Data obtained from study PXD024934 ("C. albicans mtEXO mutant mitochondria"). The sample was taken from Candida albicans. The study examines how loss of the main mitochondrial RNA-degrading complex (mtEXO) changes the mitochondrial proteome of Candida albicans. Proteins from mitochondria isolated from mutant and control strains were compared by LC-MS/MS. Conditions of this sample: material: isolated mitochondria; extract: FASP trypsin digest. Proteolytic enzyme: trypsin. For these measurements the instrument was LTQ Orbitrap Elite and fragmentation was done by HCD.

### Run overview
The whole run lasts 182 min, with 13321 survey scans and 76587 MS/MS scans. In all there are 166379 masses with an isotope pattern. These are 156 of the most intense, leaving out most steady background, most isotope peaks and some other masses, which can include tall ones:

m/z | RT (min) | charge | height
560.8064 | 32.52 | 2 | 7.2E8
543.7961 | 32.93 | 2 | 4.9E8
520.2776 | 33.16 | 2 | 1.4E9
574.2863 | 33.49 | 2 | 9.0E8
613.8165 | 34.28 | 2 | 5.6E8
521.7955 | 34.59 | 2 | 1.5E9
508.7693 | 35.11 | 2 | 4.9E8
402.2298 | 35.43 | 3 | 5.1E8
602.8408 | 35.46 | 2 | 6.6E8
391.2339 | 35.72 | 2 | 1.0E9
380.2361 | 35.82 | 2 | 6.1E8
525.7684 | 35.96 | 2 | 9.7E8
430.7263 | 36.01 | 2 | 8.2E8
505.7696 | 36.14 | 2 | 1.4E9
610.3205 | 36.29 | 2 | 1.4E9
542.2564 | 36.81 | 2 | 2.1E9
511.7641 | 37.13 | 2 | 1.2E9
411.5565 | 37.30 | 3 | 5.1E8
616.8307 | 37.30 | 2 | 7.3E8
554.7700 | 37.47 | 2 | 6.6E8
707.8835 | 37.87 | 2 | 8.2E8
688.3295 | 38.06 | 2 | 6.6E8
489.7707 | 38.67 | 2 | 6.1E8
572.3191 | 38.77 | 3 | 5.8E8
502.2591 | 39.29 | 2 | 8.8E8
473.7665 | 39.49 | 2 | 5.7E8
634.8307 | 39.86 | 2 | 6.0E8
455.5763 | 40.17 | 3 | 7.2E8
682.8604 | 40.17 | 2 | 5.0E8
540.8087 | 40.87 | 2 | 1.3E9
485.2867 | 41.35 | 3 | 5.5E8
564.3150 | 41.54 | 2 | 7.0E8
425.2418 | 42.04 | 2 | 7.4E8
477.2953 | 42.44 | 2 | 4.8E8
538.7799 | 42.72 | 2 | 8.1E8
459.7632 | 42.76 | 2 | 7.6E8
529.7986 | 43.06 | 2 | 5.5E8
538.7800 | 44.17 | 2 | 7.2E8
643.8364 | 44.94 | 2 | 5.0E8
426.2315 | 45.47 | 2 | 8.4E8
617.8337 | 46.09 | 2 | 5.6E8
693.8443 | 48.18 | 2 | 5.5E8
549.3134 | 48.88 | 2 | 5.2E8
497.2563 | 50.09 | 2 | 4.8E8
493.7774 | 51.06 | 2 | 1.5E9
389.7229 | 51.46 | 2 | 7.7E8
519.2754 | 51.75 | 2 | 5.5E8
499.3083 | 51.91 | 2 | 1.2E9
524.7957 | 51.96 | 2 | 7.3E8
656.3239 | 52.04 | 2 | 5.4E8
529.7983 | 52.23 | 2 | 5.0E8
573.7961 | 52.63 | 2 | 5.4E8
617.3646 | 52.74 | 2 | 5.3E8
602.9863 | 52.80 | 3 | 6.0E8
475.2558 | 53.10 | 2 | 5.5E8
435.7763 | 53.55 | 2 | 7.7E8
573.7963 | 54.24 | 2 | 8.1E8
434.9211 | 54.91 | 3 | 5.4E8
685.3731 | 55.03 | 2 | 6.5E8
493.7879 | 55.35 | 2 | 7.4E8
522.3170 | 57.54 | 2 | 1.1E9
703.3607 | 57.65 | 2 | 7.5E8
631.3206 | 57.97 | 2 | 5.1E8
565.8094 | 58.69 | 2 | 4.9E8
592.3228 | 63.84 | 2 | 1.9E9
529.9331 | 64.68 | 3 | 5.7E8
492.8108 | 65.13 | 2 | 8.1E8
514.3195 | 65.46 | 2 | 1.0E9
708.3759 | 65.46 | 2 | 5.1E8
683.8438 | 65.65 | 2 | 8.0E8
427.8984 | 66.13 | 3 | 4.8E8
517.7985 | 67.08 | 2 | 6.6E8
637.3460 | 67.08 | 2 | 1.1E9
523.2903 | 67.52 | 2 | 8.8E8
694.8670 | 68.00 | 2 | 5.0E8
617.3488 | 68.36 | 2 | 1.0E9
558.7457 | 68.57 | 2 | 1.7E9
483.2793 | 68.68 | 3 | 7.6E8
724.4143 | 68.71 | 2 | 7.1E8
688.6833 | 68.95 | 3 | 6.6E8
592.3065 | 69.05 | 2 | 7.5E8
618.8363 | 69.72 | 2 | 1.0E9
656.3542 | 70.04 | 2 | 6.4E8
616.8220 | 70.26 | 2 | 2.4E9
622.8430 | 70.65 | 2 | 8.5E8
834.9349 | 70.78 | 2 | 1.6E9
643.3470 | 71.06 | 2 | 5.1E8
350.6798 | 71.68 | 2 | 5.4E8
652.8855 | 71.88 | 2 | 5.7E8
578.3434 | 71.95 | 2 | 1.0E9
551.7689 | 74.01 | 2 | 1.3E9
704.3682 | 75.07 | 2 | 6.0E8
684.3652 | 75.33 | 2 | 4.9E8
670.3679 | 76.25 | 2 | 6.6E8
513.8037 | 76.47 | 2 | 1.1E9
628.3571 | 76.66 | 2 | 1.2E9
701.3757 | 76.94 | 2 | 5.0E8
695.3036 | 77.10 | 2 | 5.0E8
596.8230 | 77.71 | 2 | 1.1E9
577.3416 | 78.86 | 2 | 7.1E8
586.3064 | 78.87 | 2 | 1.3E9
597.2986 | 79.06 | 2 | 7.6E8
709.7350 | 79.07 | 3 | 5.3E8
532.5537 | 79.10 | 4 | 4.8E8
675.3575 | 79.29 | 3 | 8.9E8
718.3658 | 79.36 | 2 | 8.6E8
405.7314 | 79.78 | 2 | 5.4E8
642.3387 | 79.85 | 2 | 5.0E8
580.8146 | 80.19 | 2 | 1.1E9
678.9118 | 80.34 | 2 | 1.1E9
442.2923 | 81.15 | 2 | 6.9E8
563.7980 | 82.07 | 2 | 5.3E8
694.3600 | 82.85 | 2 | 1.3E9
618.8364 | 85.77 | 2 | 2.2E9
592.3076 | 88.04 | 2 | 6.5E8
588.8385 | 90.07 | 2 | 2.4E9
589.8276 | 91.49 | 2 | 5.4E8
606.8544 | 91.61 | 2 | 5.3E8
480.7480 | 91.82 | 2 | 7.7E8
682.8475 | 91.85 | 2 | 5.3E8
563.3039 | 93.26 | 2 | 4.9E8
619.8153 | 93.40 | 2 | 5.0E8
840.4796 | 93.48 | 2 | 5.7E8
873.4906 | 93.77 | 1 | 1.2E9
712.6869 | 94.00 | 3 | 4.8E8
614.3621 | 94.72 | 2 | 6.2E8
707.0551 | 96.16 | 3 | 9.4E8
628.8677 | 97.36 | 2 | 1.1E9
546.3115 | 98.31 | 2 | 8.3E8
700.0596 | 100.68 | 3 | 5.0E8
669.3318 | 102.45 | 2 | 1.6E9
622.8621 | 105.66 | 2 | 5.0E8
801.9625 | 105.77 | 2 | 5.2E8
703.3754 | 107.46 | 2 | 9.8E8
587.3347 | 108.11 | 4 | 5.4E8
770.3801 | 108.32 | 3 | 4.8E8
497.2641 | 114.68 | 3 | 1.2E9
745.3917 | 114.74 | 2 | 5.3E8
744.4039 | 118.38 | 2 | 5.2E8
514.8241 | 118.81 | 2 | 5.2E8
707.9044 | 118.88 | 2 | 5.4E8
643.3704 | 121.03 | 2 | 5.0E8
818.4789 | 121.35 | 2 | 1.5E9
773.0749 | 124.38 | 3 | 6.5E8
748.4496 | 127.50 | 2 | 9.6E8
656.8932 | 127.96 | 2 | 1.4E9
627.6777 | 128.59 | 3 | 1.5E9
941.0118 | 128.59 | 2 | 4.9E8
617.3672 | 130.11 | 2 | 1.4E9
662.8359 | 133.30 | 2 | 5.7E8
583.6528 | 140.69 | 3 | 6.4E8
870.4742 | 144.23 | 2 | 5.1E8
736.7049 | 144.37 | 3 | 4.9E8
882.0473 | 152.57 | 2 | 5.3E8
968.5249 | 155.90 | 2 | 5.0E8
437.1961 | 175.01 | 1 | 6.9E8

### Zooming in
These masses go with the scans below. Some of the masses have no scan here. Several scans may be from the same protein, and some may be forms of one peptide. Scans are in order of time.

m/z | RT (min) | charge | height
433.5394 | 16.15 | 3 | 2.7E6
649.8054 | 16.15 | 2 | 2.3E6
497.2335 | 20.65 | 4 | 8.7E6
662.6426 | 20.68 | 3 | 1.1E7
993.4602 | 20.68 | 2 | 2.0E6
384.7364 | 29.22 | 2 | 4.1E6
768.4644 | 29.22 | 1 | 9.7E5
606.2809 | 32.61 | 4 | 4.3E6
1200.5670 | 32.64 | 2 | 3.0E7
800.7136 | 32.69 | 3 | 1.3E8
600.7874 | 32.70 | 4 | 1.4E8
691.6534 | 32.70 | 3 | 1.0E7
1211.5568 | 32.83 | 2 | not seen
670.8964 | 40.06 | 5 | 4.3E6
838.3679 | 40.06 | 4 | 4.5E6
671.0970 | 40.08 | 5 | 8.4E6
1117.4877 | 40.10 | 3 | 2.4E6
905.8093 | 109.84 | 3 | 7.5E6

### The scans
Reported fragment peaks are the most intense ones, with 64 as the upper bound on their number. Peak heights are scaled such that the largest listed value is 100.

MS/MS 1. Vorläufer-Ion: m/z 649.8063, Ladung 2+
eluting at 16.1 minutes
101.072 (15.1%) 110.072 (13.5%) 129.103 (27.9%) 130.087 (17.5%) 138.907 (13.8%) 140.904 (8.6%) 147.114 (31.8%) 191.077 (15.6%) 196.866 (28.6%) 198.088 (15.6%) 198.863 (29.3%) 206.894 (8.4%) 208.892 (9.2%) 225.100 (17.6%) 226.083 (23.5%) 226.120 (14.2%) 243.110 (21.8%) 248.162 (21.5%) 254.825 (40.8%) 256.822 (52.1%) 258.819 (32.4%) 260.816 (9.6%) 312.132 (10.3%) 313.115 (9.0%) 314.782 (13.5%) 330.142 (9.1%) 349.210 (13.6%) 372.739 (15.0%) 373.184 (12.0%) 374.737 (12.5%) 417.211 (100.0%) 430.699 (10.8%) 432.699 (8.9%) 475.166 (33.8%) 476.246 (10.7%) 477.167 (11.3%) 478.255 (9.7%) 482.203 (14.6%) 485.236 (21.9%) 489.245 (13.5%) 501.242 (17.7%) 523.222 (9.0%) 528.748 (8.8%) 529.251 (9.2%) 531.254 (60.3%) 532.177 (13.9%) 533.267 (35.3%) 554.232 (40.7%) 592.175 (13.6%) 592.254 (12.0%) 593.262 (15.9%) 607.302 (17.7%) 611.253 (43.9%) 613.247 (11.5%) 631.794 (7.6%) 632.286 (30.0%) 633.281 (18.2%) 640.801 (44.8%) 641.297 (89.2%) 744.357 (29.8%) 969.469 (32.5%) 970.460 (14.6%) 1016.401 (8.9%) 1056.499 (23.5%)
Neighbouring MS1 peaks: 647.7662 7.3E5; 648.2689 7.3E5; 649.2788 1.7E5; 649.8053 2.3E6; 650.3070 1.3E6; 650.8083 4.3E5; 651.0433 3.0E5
Interpreted peaks:
101.072  a(1)
110.072  imm H
129.103  y(1)-H2O
130.087  y(1)-NH3
147.114  y(1)
225.100  b(2)-H2O
226.083  b(2)-NH3
243.110  b(2)
248.162  y(2)
312.132  b(3)-H2O
313.115  b(3)-NH3
330.142  b(3)
349.210  y(3)
478.255  y(4)
485.236  y(8)++
528.748  y(9)++
529.251  y(9)++ iso1
607.302  y(5)
640.801  p-H2O++
641.297  p-NH3++
744.357  y(6)
969.469  y(8)
1056.499  y(9)
Top candidate: QNSPQHEETTK (prob. 99%)
Protein: Copper transport protein CTR1 (CTR1, Q59NP1)

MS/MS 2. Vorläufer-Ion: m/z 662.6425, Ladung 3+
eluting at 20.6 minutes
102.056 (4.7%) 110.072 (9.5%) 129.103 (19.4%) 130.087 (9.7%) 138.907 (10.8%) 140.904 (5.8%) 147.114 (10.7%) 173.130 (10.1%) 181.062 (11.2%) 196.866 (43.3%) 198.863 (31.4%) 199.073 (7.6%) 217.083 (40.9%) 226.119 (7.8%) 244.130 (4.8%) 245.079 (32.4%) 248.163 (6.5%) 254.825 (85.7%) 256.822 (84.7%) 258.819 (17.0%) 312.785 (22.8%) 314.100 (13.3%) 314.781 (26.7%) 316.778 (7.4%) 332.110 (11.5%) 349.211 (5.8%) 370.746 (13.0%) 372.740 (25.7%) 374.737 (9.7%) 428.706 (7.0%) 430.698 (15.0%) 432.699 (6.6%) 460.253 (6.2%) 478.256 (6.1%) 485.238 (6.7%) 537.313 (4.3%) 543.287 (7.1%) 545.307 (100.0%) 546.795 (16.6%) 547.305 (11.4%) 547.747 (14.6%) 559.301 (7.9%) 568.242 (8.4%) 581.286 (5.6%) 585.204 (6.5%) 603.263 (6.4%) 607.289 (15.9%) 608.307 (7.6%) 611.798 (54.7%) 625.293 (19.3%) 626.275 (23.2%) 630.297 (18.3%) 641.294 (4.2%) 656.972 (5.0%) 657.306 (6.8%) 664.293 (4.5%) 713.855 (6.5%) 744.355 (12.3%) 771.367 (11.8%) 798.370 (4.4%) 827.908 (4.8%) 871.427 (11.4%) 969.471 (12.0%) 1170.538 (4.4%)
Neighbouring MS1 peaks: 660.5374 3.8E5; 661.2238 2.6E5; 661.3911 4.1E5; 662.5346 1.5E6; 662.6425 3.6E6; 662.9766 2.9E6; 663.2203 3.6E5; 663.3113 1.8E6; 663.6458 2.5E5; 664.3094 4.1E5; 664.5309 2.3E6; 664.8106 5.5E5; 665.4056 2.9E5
Against scan 1, the neutral mass is about 687.31 Da heavier. Recurring here: that scan's y(1), y(2), y(3), y(4), y(5), y(6), y(8) and y(8)++.
Interpreted peaks:
102.056  imm E
110.072  imm H
129.103  y(1)-H2O
130.087  y(1)-NH3
147.114  y(1)
217.083  a(2)
245.079  b(2)
248.163  y(2)
314.100  b(3)-H2O
332.110  b(3)
349.211  y(3)
478.256  y(4)
485.238  y(8)++
581.286  y(15)+++
607.289  y(5)
641.294  y(11)-NH3++
656.972  p-NH3+++
657.306  p-NH3+++ iso1
713.855  y(12)++
744.355  y(6)
771.367  y(13)++
798.370  b(7)-H2O
827.908  y(14)++
871.427  y(15)++
969.471  y(8)
1170.538  y(10)
Top candidate: DESIDKQNSPQHEETTK (prob. 99%)
Protein: Copper transport protein CTR1 (CTR1, Q59NP1)

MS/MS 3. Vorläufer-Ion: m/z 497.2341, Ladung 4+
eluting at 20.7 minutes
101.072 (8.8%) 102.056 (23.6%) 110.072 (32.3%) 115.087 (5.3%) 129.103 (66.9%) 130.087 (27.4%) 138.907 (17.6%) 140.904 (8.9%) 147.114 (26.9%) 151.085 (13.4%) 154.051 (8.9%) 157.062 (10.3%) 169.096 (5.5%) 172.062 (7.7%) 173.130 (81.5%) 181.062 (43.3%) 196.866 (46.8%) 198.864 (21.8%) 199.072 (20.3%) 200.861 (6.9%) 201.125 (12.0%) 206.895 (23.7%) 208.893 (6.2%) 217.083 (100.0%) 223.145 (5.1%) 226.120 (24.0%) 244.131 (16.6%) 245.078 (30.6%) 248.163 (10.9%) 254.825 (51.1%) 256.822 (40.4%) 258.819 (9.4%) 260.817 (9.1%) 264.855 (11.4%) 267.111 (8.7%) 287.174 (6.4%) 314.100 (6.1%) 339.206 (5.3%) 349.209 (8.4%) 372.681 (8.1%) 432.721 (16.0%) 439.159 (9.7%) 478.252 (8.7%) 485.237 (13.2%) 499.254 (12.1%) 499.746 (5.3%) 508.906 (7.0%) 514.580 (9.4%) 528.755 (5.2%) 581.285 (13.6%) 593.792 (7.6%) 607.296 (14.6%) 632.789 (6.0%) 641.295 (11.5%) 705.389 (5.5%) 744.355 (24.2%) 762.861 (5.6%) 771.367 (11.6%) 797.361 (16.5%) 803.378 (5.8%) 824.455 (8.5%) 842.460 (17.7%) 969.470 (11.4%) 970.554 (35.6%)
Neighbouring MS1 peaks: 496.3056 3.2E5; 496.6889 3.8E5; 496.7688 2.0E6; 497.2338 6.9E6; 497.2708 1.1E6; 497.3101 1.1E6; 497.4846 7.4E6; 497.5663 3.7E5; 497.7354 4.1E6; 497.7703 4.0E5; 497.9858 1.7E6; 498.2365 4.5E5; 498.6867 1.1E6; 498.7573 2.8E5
Same neutral mass as scan 2, in a different charge state and at about the same time. The peaks in common include scan 2's y(3), y(4), y(5), y(6), y(8), y(8)++, y(13)++ and y(15)+++.
Interpreted peaks:
101.072  imm Q
102.056  imm E
110.072  imm H
129.103  y(1)-H2O
130.087  y(1)-NH3
147.114  y(1)
217.083  a(2)
245.078  b(2)
248.163  y(2)
314.100  b(3)-H2O
349.209  y(3)
372.681  y(6)++
478.252  y(4)
485.237  y(8)++
514.580  y(13)+++
528.755  y(9)++
581.285  y(15)+++
607.296  y(5)
641.295  y(11)-NH3++
744.355  y(6)
771.367  y(13)++
969.470  y(8)
Top candidate: DESIDKQNSPQHEETTK (prob. 99%)
Protein: Copper transport protein CTR1 (CTR1, Q59NP1)

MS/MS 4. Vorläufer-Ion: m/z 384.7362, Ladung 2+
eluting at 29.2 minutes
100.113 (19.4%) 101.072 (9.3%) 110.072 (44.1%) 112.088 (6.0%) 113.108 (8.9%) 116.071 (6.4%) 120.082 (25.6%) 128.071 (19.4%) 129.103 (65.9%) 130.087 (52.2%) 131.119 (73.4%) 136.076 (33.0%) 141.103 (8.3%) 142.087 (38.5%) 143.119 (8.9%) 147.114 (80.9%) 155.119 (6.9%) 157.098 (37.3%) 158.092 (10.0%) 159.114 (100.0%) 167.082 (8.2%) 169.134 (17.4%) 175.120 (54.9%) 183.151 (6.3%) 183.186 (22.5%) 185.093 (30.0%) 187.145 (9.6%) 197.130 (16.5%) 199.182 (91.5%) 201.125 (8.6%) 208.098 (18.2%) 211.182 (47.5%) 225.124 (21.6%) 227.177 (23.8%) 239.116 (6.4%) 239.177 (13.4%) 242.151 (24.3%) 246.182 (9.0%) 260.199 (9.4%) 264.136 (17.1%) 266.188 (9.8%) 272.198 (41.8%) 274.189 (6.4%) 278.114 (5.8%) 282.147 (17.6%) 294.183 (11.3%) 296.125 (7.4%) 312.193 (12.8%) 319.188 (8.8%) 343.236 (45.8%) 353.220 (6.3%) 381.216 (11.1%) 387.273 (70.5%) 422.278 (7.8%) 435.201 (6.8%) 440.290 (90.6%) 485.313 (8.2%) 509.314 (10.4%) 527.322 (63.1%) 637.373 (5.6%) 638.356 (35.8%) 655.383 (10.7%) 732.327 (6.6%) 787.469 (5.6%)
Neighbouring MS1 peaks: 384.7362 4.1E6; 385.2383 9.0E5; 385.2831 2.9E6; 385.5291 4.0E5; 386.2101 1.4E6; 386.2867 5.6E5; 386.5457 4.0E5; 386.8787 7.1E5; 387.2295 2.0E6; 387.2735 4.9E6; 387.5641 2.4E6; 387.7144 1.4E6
Interpreted peaks:
101.072  imm Q
129.103  y(1)-H2O
130.087  y(1)-NH3
147.114  y(1)
225.124  b(2)-NH3
242.151  b(2)
246.182  y(2)
264.136  int SPP-H2O
282.147  int SPP
294.183  int PPV
319.188  y(6)-H2O++
343.236  y(3)
381.216  int SPPV
422.278  y(4)-H2O
440.290  y(4)
509.314  y(5)-H2O
527.322  y(5)
637.373  y(6)-H2O
638.356  y(6)-NH3
655.383  y(6)
Top candidate: LQSPPVK (prob. 99%)
Protein: Copper transport protein CTR1 (CTR1, Q59NP1)

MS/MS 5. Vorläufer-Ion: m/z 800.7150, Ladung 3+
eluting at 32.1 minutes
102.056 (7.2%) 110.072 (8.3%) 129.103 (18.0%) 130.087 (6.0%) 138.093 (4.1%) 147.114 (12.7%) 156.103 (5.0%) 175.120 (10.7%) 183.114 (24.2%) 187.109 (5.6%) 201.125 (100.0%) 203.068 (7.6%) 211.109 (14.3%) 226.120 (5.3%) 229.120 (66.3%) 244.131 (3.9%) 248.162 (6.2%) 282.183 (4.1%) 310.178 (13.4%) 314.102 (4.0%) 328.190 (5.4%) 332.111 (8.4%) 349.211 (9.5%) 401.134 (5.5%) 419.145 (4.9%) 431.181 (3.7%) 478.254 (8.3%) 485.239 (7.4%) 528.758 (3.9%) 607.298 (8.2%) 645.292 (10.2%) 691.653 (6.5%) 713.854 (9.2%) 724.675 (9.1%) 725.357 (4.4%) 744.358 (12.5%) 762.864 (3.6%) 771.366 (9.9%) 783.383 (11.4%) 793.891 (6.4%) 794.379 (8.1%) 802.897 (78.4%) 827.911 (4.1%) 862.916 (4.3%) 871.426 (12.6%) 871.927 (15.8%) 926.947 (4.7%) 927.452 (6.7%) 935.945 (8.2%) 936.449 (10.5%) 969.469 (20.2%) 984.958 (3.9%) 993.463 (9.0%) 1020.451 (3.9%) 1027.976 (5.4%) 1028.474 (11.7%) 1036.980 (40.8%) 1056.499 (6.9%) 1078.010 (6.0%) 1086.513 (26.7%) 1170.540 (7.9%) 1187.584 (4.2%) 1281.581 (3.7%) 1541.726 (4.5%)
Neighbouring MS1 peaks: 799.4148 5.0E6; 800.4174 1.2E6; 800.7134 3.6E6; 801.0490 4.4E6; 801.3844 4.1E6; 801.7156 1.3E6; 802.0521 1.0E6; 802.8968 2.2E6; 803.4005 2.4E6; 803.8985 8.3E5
Relative to scan 3, this peptide measures about 414.22 Da heavier. Recurring here: scan 3's y(3), y(4), y(5), y(6), y(8), y(8)++, y(9)++ and y(13)++.
Interpreted peaks:
102.056  a(1)
110.072  imm H
129.103  y(1)-H2O
130.087  y(1)-NH3
147.114  y(1)
187.109  int VS
201.125  a(2)
203.068  int SD
211.109  b(2)-H2O
226.120  int PQ
229.120  b(2)
244.131  int DK
248.162  y(2)
310.178  b(3)-H2O
314.102  int SDE-H2O
328.190  b(3)
332.111  int SDE
349.211  y(3)
419.145  int SDES
431.181  int VSDE
478.254  y(4)
485.239  y(8)++
528.758  y(9)++
607.298  y(5)
691.653  y(18)+++
713.854  y(12)++
724.675  y(19)+++
744.358  y(6)
771.366  y(13)++
827.911  y(14)++
862.916  y(15)-NH3++
871.426  y(15)++
871.927  y(15)++ iso1
926.947  y(16)-H2O++
927.452  y(16)-H2O++ iso1
935.945  y(16)++
936.449  y(16)++ iso1
969.469  y(8)
984.958  y(17)-NH3++
993.463  y(17)++
1027.976  y(18)-H2O++
1028.474  y(18)-NH3++
1036.980  y(18)++
1056.499  y(9)
1078.010  y(19)-NH3++
1086.513  y(19)++
1170.540  y(10)
1281.581  y(11)-NH3
1541.726  y(13)
Top candidate: EVVSDESIDKQNSPQHEETTK (prob. 99%)
Protein: Copper transport protein CTR1 (CTR1, Q59NP1)

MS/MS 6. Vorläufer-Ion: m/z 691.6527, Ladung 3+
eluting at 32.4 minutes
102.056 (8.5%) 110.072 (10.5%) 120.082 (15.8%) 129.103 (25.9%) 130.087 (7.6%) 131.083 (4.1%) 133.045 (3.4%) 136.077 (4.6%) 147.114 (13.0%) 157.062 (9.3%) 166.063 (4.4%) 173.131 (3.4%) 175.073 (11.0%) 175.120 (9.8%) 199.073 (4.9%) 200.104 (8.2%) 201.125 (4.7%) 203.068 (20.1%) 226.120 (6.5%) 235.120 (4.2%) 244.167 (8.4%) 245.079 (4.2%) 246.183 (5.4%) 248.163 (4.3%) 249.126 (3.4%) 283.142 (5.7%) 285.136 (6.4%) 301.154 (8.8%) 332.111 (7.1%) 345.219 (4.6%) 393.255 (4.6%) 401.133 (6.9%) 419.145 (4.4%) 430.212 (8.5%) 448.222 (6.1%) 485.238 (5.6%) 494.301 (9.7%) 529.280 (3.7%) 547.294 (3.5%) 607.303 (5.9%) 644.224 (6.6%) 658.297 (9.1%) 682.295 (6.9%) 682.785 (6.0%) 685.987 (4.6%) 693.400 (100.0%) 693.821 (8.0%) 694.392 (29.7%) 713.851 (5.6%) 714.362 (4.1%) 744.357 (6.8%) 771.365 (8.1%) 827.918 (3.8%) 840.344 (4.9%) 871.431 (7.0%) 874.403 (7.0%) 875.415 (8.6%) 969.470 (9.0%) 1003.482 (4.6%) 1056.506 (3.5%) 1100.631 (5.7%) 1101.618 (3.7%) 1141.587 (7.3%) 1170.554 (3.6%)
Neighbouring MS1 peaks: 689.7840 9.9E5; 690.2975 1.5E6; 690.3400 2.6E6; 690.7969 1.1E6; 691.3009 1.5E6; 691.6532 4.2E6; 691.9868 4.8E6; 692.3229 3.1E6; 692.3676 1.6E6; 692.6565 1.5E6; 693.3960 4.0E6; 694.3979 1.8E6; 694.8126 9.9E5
Compared with scan 3, the neutral mass is about 87.03 Da heavier. The peaks in common include scan 3's y(1), y(2), y(5), y(6), y(8), y(8)++ and y(13)++. Moved by the same mass: scan 3's b(2) to 332.111 (b(3) here).
Interpreted peaks:
102.056  imm E
110.072  imm H
129.103  y(1)-H2O
130.087  y(1)-NH3
147.114  y(1)
175.073  a(2)
203.068  b(2)
248.163  y(2)
332.111  b(3)
401.133  b(4)-H2O
419.145  b(4)
485.238  y(8)++
607.303  y(5)
685.987  p-NH3+++
713.851  y(12)++
744.357  y(6)
771.365  y(13)++
827.918  y(14)++
871.431  y(15)++
969.470  y(8)
1056.506  y(9)
1170.554  y(10)
Top candidate: SDESIDKQNSPQHEETTK (prob. 99%)
Protein: Copper transport protein CTR1 (CTR1, Q59NP1)

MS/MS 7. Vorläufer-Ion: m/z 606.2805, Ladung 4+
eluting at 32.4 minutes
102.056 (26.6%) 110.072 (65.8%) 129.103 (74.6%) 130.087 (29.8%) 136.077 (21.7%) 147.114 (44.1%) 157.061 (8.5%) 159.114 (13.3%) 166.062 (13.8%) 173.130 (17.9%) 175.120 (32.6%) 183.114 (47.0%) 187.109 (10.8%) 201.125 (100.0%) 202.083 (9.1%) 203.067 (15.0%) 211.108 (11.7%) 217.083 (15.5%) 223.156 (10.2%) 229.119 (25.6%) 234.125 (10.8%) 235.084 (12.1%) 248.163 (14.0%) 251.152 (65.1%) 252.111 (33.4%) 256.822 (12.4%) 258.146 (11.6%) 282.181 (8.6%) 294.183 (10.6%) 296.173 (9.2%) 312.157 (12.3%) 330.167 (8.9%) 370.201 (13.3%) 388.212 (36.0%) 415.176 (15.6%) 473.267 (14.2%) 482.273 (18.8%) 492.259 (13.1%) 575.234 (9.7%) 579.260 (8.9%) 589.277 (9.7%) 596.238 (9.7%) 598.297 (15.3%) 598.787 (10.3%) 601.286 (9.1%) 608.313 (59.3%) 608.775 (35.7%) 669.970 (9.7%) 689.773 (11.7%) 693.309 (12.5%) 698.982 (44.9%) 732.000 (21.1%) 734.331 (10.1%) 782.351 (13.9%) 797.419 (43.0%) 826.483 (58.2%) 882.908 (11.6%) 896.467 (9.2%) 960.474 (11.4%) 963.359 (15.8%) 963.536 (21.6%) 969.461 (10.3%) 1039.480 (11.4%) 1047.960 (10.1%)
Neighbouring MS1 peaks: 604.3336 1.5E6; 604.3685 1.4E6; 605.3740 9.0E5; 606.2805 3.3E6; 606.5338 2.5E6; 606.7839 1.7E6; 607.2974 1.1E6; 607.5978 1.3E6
Interpreted peaks:
102.056  a(1)
110.072  imm H
129.103  y(1)-H2O
130.087  y(1)-NH3
147.114  y(1)
201.125  a(2)
211.108  b(2)-H2O
229.119  b(2)
248.163  y(2)
312.157  int ESI-H2O
330.167  int ESI
589.277  y(5)-H2O
669.970  y(17)+++
698.982  y(18)+++
732.000  y(19)+++
782.351  y(13)++
969.461  y(8)
1039.480  y(9)-NH3
1047.960  y(18)++
Top candidate: EVVSDESIDKQNSPQHEETTK + a sodium ion in place of a proton (+21.982 Da) (site open) (prob. 40%)
Protein: Copper transport protein CTR1 (CTR1, Q59NP1), if the peptide is right

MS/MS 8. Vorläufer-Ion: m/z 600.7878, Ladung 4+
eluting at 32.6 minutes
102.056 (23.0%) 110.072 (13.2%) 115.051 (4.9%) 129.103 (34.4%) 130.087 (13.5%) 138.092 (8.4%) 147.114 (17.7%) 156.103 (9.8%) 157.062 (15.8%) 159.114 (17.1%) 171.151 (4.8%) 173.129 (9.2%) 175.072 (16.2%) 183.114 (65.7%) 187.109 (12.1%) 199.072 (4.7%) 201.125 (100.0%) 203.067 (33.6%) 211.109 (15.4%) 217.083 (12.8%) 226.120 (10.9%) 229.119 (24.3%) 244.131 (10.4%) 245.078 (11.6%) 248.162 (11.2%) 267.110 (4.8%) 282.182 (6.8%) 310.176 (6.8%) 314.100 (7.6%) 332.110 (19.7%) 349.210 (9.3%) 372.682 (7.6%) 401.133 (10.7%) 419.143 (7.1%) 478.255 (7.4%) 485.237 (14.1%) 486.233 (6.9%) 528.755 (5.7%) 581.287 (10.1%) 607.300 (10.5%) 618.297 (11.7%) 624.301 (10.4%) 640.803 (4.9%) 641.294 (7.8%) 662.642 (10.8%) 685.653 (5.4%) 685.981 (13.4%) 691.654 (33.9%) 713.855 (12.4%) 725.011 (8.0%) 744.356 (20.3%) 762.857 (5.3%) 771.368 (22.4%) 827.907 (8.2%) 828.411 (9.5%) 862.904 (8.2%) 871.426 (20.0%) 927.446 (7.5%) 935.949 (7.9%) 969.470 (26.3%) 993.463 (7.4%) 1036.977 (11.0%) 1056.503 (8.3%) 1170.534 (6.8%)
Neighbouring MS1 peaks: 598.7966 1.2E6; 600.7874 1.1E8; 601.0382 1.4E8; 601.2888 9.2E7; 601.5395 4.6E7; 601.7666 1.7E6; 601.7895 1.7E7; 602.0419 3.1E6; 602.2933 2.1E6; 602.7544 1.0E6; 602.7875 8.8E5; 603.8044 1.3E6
The same neutral mass as scan 5, in a different charge state. The peaks in common include scan 5's y(12)++, y(13)++, y(14)++, y(15)++, y(16)++, y(17)++, y(18)++ and y(18)+++.
Interpreted peaks:
102.056  a(1)
110.072  imm H
129.103  y(1)-H2O
130.087  y(1)-NH3
147.114  y(1)
159.114  int VS-CO
175.072  int SD-CO
187.109  int VS
199.072  int ES-H2O
201.125  a(2)
203.067  int SD
211.109  b(2)-H2O
217.083  int ES
226.120  int PQ
229.119  b(2)
244.131  int DK
245.078  int DE
248.162  y(2)
267.110  int HE
310.176  b(3)-H2O
314.100  int SDE-H2O
332.110  int SDE
349.210  y(3)
372.682  y(6)++
419.143  int SDES
478.255  y(4)
485.237  y(8)++
486.233  int DKQN
528.755  y(9)++
581.287  y(15)+++
607.300  y(5)
624.301  y(16)+++
640.803  y(11)-H2O++
641.294  y(11)-NH3++
662.642  y(17)+++
691.654  y(18)+++
713.855  y(12)++
744.356  y(6)
762.857  y(13)-NH3++
771.368  y(13)++
827.907  y(14)++
828.411  y(14)++ iso1
862.904  y(15)-NH3++
871.426  y(15)++
935.949  y(16)++
969.470  y(8)
993.463  y(17)++
1036.977  y(18)++
1056.503  y(9)
1170.534  y(10)
Top candidate: EVVSDESIDKQNSPQHEETTK (prob. 99%)
Protein: Copper transport protein CTR1 (CTR1, Q59NP1)

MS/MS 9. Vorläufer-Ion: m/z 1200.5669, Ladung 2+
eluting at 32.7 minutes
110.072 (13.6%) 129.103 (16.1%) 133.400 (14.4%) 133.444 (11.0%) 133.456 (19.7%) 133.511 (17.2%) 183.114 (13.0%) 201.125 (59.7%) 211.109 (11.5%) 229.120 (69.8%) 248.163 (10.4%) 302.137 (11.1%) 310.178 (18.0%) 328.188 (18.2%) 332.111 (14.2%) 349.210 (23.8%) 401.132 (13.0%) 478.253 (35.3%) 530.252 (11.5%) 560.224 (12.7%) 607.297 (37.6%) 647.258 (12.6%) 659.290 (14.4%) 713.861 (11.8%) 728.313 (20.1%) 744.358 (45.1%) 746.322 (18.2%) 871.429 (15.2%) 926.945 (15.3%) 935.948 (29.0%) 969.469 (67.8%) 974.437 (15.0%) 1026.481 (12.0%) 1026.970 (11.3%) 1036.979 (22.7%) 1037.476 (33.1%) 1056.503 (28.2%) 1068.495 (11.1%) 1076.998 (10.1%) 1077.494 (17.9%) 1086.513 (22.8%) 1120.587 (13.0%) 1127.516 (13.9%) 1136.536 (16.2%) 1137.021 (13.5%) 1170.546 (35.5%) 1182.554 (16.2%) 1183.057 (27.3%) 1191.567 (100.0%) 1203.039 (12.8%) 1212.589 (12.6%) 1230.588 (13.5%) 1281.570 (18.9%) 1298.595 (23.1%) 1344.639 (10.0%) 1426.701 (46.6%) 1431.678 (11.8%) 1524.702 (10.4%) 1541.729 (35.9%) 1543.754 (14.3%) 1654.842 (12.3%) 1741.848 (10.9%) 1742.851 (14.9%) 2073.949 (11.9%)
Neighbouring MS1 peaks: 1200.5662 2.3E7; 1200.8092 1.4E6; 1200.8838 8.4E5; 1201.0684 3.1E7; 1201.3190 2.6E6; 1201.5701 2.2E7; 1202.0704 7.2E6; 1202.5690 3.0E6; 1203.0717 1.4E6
Same neutral mass as scan 8, in a different charge state and at about the same time. The peaks in common include that scan's y(6), y(8), y(9), y(10), y(12)++, y(15)++, y(16)++ and y(18)++.
Interpreted peaks:
110.072  imm H
129.103  y(1)-H2O
201.125  a(2)
211.109  b(2)-H2O
229.120  b(2)
248.163  y(2)
302.137  int VSD
310.178  b(3)-H2O
328.188  b(3)
332.111  int SDE
349.210  y(3)
478.253  y(4)
530.252  b(5)
607.297  y(5)
659.290  b(6)
713.861  y(12)++
728.313  b(7)-H2O
744.358  y(6)
746.322  b(7)
871.429  y(15)++
926.945  y(16)-H2O++
935.948  y(16)++
969.469  y(8)
974.437  b(9)
1036.979  y(18)++
1037.476  y(18)++ iso1
1056.503  y(9)
1076.998  b(19)++
1077.494  b(19)++ iso1
1086.513  y(19)++
1127.516  b(20)++
1170.546  y(10)
1191.567  p-H2O++
1212.589  b(11)-H2O
1230.588  b(11)
1281.570  y(11)-NH3
1298.595  y(11)
1344.639  b(12)
1426.701  y(12)
1431.678  b(13)
1524.702  y(13)-NH3
1541.729  y(13)
1741.848  y(15)
1742.851  y(15) iso1
Top candidate: EVVSDESIDKQNSPQHEETTK (prob. 99%)
Protein: Copper transport protein CTR1 (CTR1, Q59NP1)

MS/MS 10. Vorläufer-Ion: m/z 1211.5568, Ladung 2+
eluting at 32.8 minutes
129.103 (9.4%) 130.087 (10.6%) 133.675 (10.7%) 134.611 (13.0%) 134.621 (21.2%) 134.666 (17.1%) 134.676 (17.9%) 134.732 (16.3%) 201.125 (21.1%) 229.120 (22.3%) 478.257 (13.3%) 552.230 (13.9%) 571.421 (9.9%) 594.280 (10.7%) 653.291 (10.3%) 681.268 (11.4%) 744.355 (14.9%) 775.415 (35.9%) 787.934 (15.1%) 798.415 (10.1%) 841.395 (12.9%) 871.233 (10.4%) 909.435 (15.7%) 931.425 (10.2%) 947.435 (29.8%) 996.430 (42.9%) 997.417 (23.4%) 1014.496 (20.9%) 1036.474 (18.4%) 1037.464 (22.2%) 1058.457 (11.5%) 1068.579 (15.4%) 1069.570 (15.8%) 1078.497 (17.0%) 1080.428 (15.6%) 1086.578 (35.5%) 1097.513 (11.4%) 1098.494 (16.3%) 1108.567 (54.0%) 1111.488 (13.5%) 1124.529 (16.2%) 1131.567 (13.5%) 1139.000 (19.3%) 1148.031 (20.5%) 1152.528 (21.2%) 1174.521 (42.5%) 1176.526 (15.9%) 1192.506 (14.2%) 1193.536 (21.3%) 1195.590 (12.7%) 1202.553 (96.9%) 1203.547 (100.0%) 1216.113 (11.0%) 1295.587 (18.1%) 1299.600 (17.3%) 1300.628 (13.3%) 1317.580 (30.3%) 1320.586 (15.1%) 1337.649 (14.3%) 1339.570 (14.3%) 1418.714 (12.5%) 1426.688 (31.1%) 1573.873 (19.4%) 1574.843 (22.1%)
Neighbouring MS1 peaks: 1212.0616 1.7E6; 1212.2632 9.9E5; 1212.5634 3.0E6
Interpreted peaks:
129.103  y(1)-H2O
130.087  y(1)-NH3
201.125  a(2)
229.120  b(2)
478.257  y(4)
552.230  b(5)
681.268  b(6)
744.355  y(6)
996.430  b(9)
1037.464  b(18)++
1097.513  y(19)++
1124.529  b(10)
1152.528  y(10)-H2O
1202.553  p-H2O++
1426.688  y(12)
Top candidate: EVVSDESIDKQNSPQHEETTK with a sodium ion in place of a proton (+21.982 Da) (unlocalised) (prob. 40%)
Protein: Copper transport protein CTR1 (CTR1, Q59NP1), if the peptide is right

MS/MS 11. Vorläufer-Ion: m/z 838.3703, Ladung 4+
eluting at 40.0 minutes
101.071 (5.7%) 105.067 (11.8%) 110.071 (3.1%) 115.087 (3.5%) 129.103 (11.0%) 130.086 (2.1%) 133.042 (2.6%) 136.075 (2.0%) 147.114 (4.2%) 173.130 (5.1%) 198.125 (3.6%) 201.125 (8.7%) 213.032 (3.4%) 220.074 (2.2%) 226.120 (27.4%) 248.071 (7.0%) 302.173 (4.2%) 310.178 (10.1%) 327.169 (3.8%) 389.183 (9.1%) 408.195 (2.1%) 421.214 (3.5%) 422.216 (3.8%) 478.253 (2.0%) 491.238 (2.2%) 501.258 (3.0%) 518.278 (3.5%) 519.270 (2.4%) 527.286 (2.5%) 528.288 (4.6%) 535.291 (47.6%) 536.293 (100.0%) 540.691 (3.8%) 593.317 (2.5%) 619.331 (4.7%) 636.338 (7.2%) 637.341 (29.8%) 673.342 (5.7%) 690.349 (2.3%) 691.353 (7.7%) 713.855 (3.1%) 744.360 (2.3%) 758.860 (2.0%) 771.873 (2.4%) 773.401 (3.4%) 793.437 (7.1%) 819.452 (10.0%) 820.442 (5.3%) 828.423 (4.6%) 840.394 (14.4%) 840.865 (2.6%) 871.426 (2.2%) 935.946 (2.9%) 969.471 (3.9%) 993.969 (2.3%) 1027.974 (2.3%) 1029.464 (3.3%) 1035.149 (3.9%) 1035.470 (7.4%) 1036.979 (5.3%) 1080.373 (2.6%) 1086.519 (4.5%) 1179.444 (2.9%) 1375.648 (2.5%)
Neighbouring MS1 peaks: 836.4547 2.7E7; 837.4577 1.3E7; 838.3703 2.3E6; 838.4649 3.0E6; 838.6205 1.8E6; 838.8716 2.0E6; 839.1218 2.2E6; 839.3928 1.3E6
Against scan 5, this peptide measures about 950.33 Da heavier. The peaks in common include scan 5's y(4), y(6), y(8), y(12)++, y(15)++, y(16)++, y(18)++ and y(19)++. Shifted by that mass: that scan's b(2) to 1179.444 (b(10) here).
Interpreted peaks:
101.071  imm Q
110.071  imm H
129.103  y(1)-H2O
130.086  y(1)-NH3
133.042  imm C(cam)
147.114  y(1)
220.074  a(2)
248.071  b(2)
478.253  y(4)
540.691  b(9)++
713.855  y(12)++
744.360  y(6)
871.426  y(15)++
935.946  y(16)++
969.471  y(8)
1027.974  y(18)-H2O++
1035.149  y(27)+++
1036.979  y(18)++
1080.373  b(9)
1086.519  y(19)++
1179.444  b(10)
Top candidate: SC[+57.0215]C[+57.0215]DDNAKEVVSDESIDKQNSPQHEETTK (prob. 90%)
Protein: Copper transport protein CTR1 (CTR1, Q59NP1)

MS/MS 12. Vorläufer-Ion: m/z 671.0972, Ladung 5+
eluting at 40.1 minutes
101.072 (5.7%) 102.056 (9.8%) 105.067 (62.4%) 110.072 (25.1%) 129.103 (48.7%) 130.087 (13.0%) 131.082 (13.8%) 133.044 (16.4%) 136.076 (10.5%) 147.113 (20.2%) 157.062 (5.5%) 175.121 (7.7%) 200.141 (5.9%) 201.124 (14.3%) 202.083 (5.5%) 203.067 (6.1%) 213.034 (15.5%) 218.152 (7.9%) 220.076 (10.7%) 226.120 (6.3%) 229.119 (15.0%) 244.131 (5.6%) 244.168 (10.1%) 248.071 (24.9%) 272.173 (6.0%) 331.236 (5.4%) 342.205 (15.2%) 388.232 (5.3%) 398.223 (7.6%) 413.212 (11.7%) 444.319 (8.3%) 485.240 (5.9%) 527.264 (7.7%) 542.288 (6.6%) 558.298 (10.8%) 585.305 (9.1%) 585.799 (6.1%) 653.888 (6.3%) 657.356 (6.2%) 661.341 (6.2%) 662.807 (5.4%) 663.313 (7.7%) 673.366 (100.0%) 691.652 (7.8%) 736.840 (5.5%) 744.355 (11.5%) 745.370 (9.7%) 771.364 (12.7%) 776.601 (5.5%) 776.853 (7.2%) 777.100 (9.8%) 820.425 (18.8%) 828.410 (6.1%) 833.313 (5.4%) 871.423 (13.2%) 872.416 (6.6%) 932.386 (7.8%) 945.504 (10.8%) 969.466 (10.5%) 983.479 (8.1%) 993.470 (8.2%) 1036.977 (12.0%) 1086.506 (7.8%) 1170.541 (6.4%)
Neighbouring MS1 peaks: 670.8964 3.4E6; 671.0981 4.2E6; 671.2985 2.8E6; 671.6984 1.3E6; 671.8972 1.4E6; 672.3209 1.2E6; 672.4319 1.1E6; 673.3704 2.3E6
Interpreted peaks:
101.072  imm Q
102.056  imm E
110.072  imm H
129.103  y(1)-H2O
130.087  y(1)-NH3
133.044  imm C(cam)
147.113  y(1)
220.076  a(2)
248.071  b(2)
485.240  y(8)++
691.652  y(18)+++
744.355  y(6)
771.364  y(13)++
871.423  y(15)++
872.416  y(7)
969.466  y(8)
993.470  y(17)++
1036.977  y(18)++
1086.506  y(19)++
1170.541  y(10)
Top candidate: SC[+57.0215]C[+57.0215]DDNAKEVVSDESIDKQNSPQHEETTK picked at isotope +1 (prob. 85%)
Protein: Copper transport protein CTR1 (CTR1, Q59NP1)

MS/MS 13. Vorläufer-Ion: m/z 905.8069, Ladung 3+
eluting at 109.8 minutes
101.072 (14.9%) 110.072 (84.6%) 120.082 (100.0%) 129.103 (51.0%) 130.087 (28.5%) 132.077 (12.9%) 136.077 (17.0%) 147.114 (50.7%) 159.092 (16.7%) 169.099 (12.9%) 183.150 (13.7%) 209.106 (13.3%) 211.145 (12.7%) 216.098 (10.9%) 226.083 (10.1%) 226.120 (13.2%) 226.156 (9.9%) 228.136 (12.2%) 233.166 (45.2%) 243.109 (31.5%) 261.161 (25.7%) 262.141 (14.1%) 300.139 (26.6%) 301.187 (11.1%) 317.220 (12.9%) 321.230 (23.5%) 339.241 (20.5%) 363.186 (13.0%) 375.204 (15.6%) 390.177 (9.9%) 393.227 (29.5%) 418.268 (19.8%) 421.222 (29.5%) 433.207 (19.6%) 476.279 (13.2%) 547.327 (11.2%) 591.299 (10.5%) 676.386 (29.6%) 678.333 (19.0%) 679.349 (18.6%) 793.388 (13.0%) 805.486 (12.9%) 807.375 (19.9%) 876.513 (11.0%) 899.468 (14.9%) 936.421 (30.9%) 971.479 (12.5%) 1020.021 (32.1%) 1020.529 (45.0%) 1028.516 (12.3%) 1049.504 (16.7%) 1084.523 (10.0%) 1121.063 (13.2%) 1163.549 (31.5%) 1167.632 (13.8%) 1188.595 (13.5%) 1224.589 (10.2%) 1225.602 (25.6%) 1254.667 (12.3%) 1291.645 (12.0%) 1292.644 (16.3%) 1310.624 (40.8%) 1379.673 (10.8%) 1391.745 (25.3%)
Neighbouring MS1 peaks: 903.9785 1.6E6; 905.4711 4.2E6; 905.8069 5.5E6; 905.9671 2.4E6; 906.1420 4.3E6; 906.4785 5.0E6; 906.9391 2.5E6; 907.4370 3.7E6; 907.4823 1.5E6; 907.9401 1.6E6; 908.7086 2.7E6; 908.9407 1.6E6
Interpreted peaks: none
Top candidate: no confident match

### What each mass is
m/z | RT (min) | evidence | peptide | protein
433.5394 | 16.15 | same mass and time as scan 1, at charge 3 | QNSPQHEETTK | CTR1
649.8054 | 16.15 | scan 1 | QNSPQHEETTK | CTR1
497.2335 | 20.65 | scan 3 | DESIDKQNSPQHEETTK | CTR1
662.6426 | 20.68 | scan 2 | DESIDKQNSPQHEETTK | CTR1
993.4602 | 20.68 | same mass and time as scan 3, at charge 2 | DESIDKQNSPQHEETTK | CTR1
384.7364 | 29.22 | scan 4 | LQSPPVK | CTR1
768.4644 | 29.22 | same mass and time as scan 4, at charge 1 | LQSPPVK | CTR1
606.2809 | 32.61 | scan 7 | EVVSDESIDKQNSPQHEETTK, carrying a sodium ion in place of a proton (+21.982 Da) at an undetermined site (only a guess) | CTR1, if the peptide is right
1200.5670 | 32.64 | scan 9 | EVVSDESIDKQNSPQHEETTK | CTR1
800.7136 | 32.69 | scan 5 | EVVSDESIDKQNSPQHEETTK | CTR1
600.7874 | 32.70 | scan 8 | EVVSDESIDKQNSPQHEETTK | CTR1
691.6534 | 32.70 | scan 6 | SDESIDKQNSPQHEETTK | CTR1
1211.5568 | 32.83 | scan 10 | EVVSDESIDKQNSPQHEETTK plus a sodium ion in place of a proton (+21.982 Da), site not determined (only a guess) | CTR1, if the peptide is right
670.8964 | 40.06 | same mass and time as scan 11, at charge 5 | SC[+57.0215]C[+57.0215]DDNAKEVVSDESIDKQNSPQHEETTK | CTR1
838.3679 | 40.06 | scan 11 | SC[+57.0215]C[+57.0215]DDNAKEVVSDESIDKQNSPQHEETTK | CTR1
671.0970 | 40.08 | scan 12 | SC[+57.0215]C[+57.0215]DDNAKEVVSDESIDKQNSPQHEETTK picked at isotope +1 | CTR1
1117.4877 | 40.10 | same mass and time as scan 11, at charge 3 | SC[+57.0215]C[+57.0215]DDNAKEVVSDESIDKQNSPQHEETTK | CTR1
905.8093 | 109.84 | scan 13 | unknown | -

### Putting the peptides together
- Scans 1, 2, 3, 4, 5, 6, 8, 9, 11 and 12: 6 peptides of Copper transport protein CTR1 (CTR1, Q59NP1). These scans cover residues 138-173 of its 251 residues. Scans 7 and 10 may belong here too.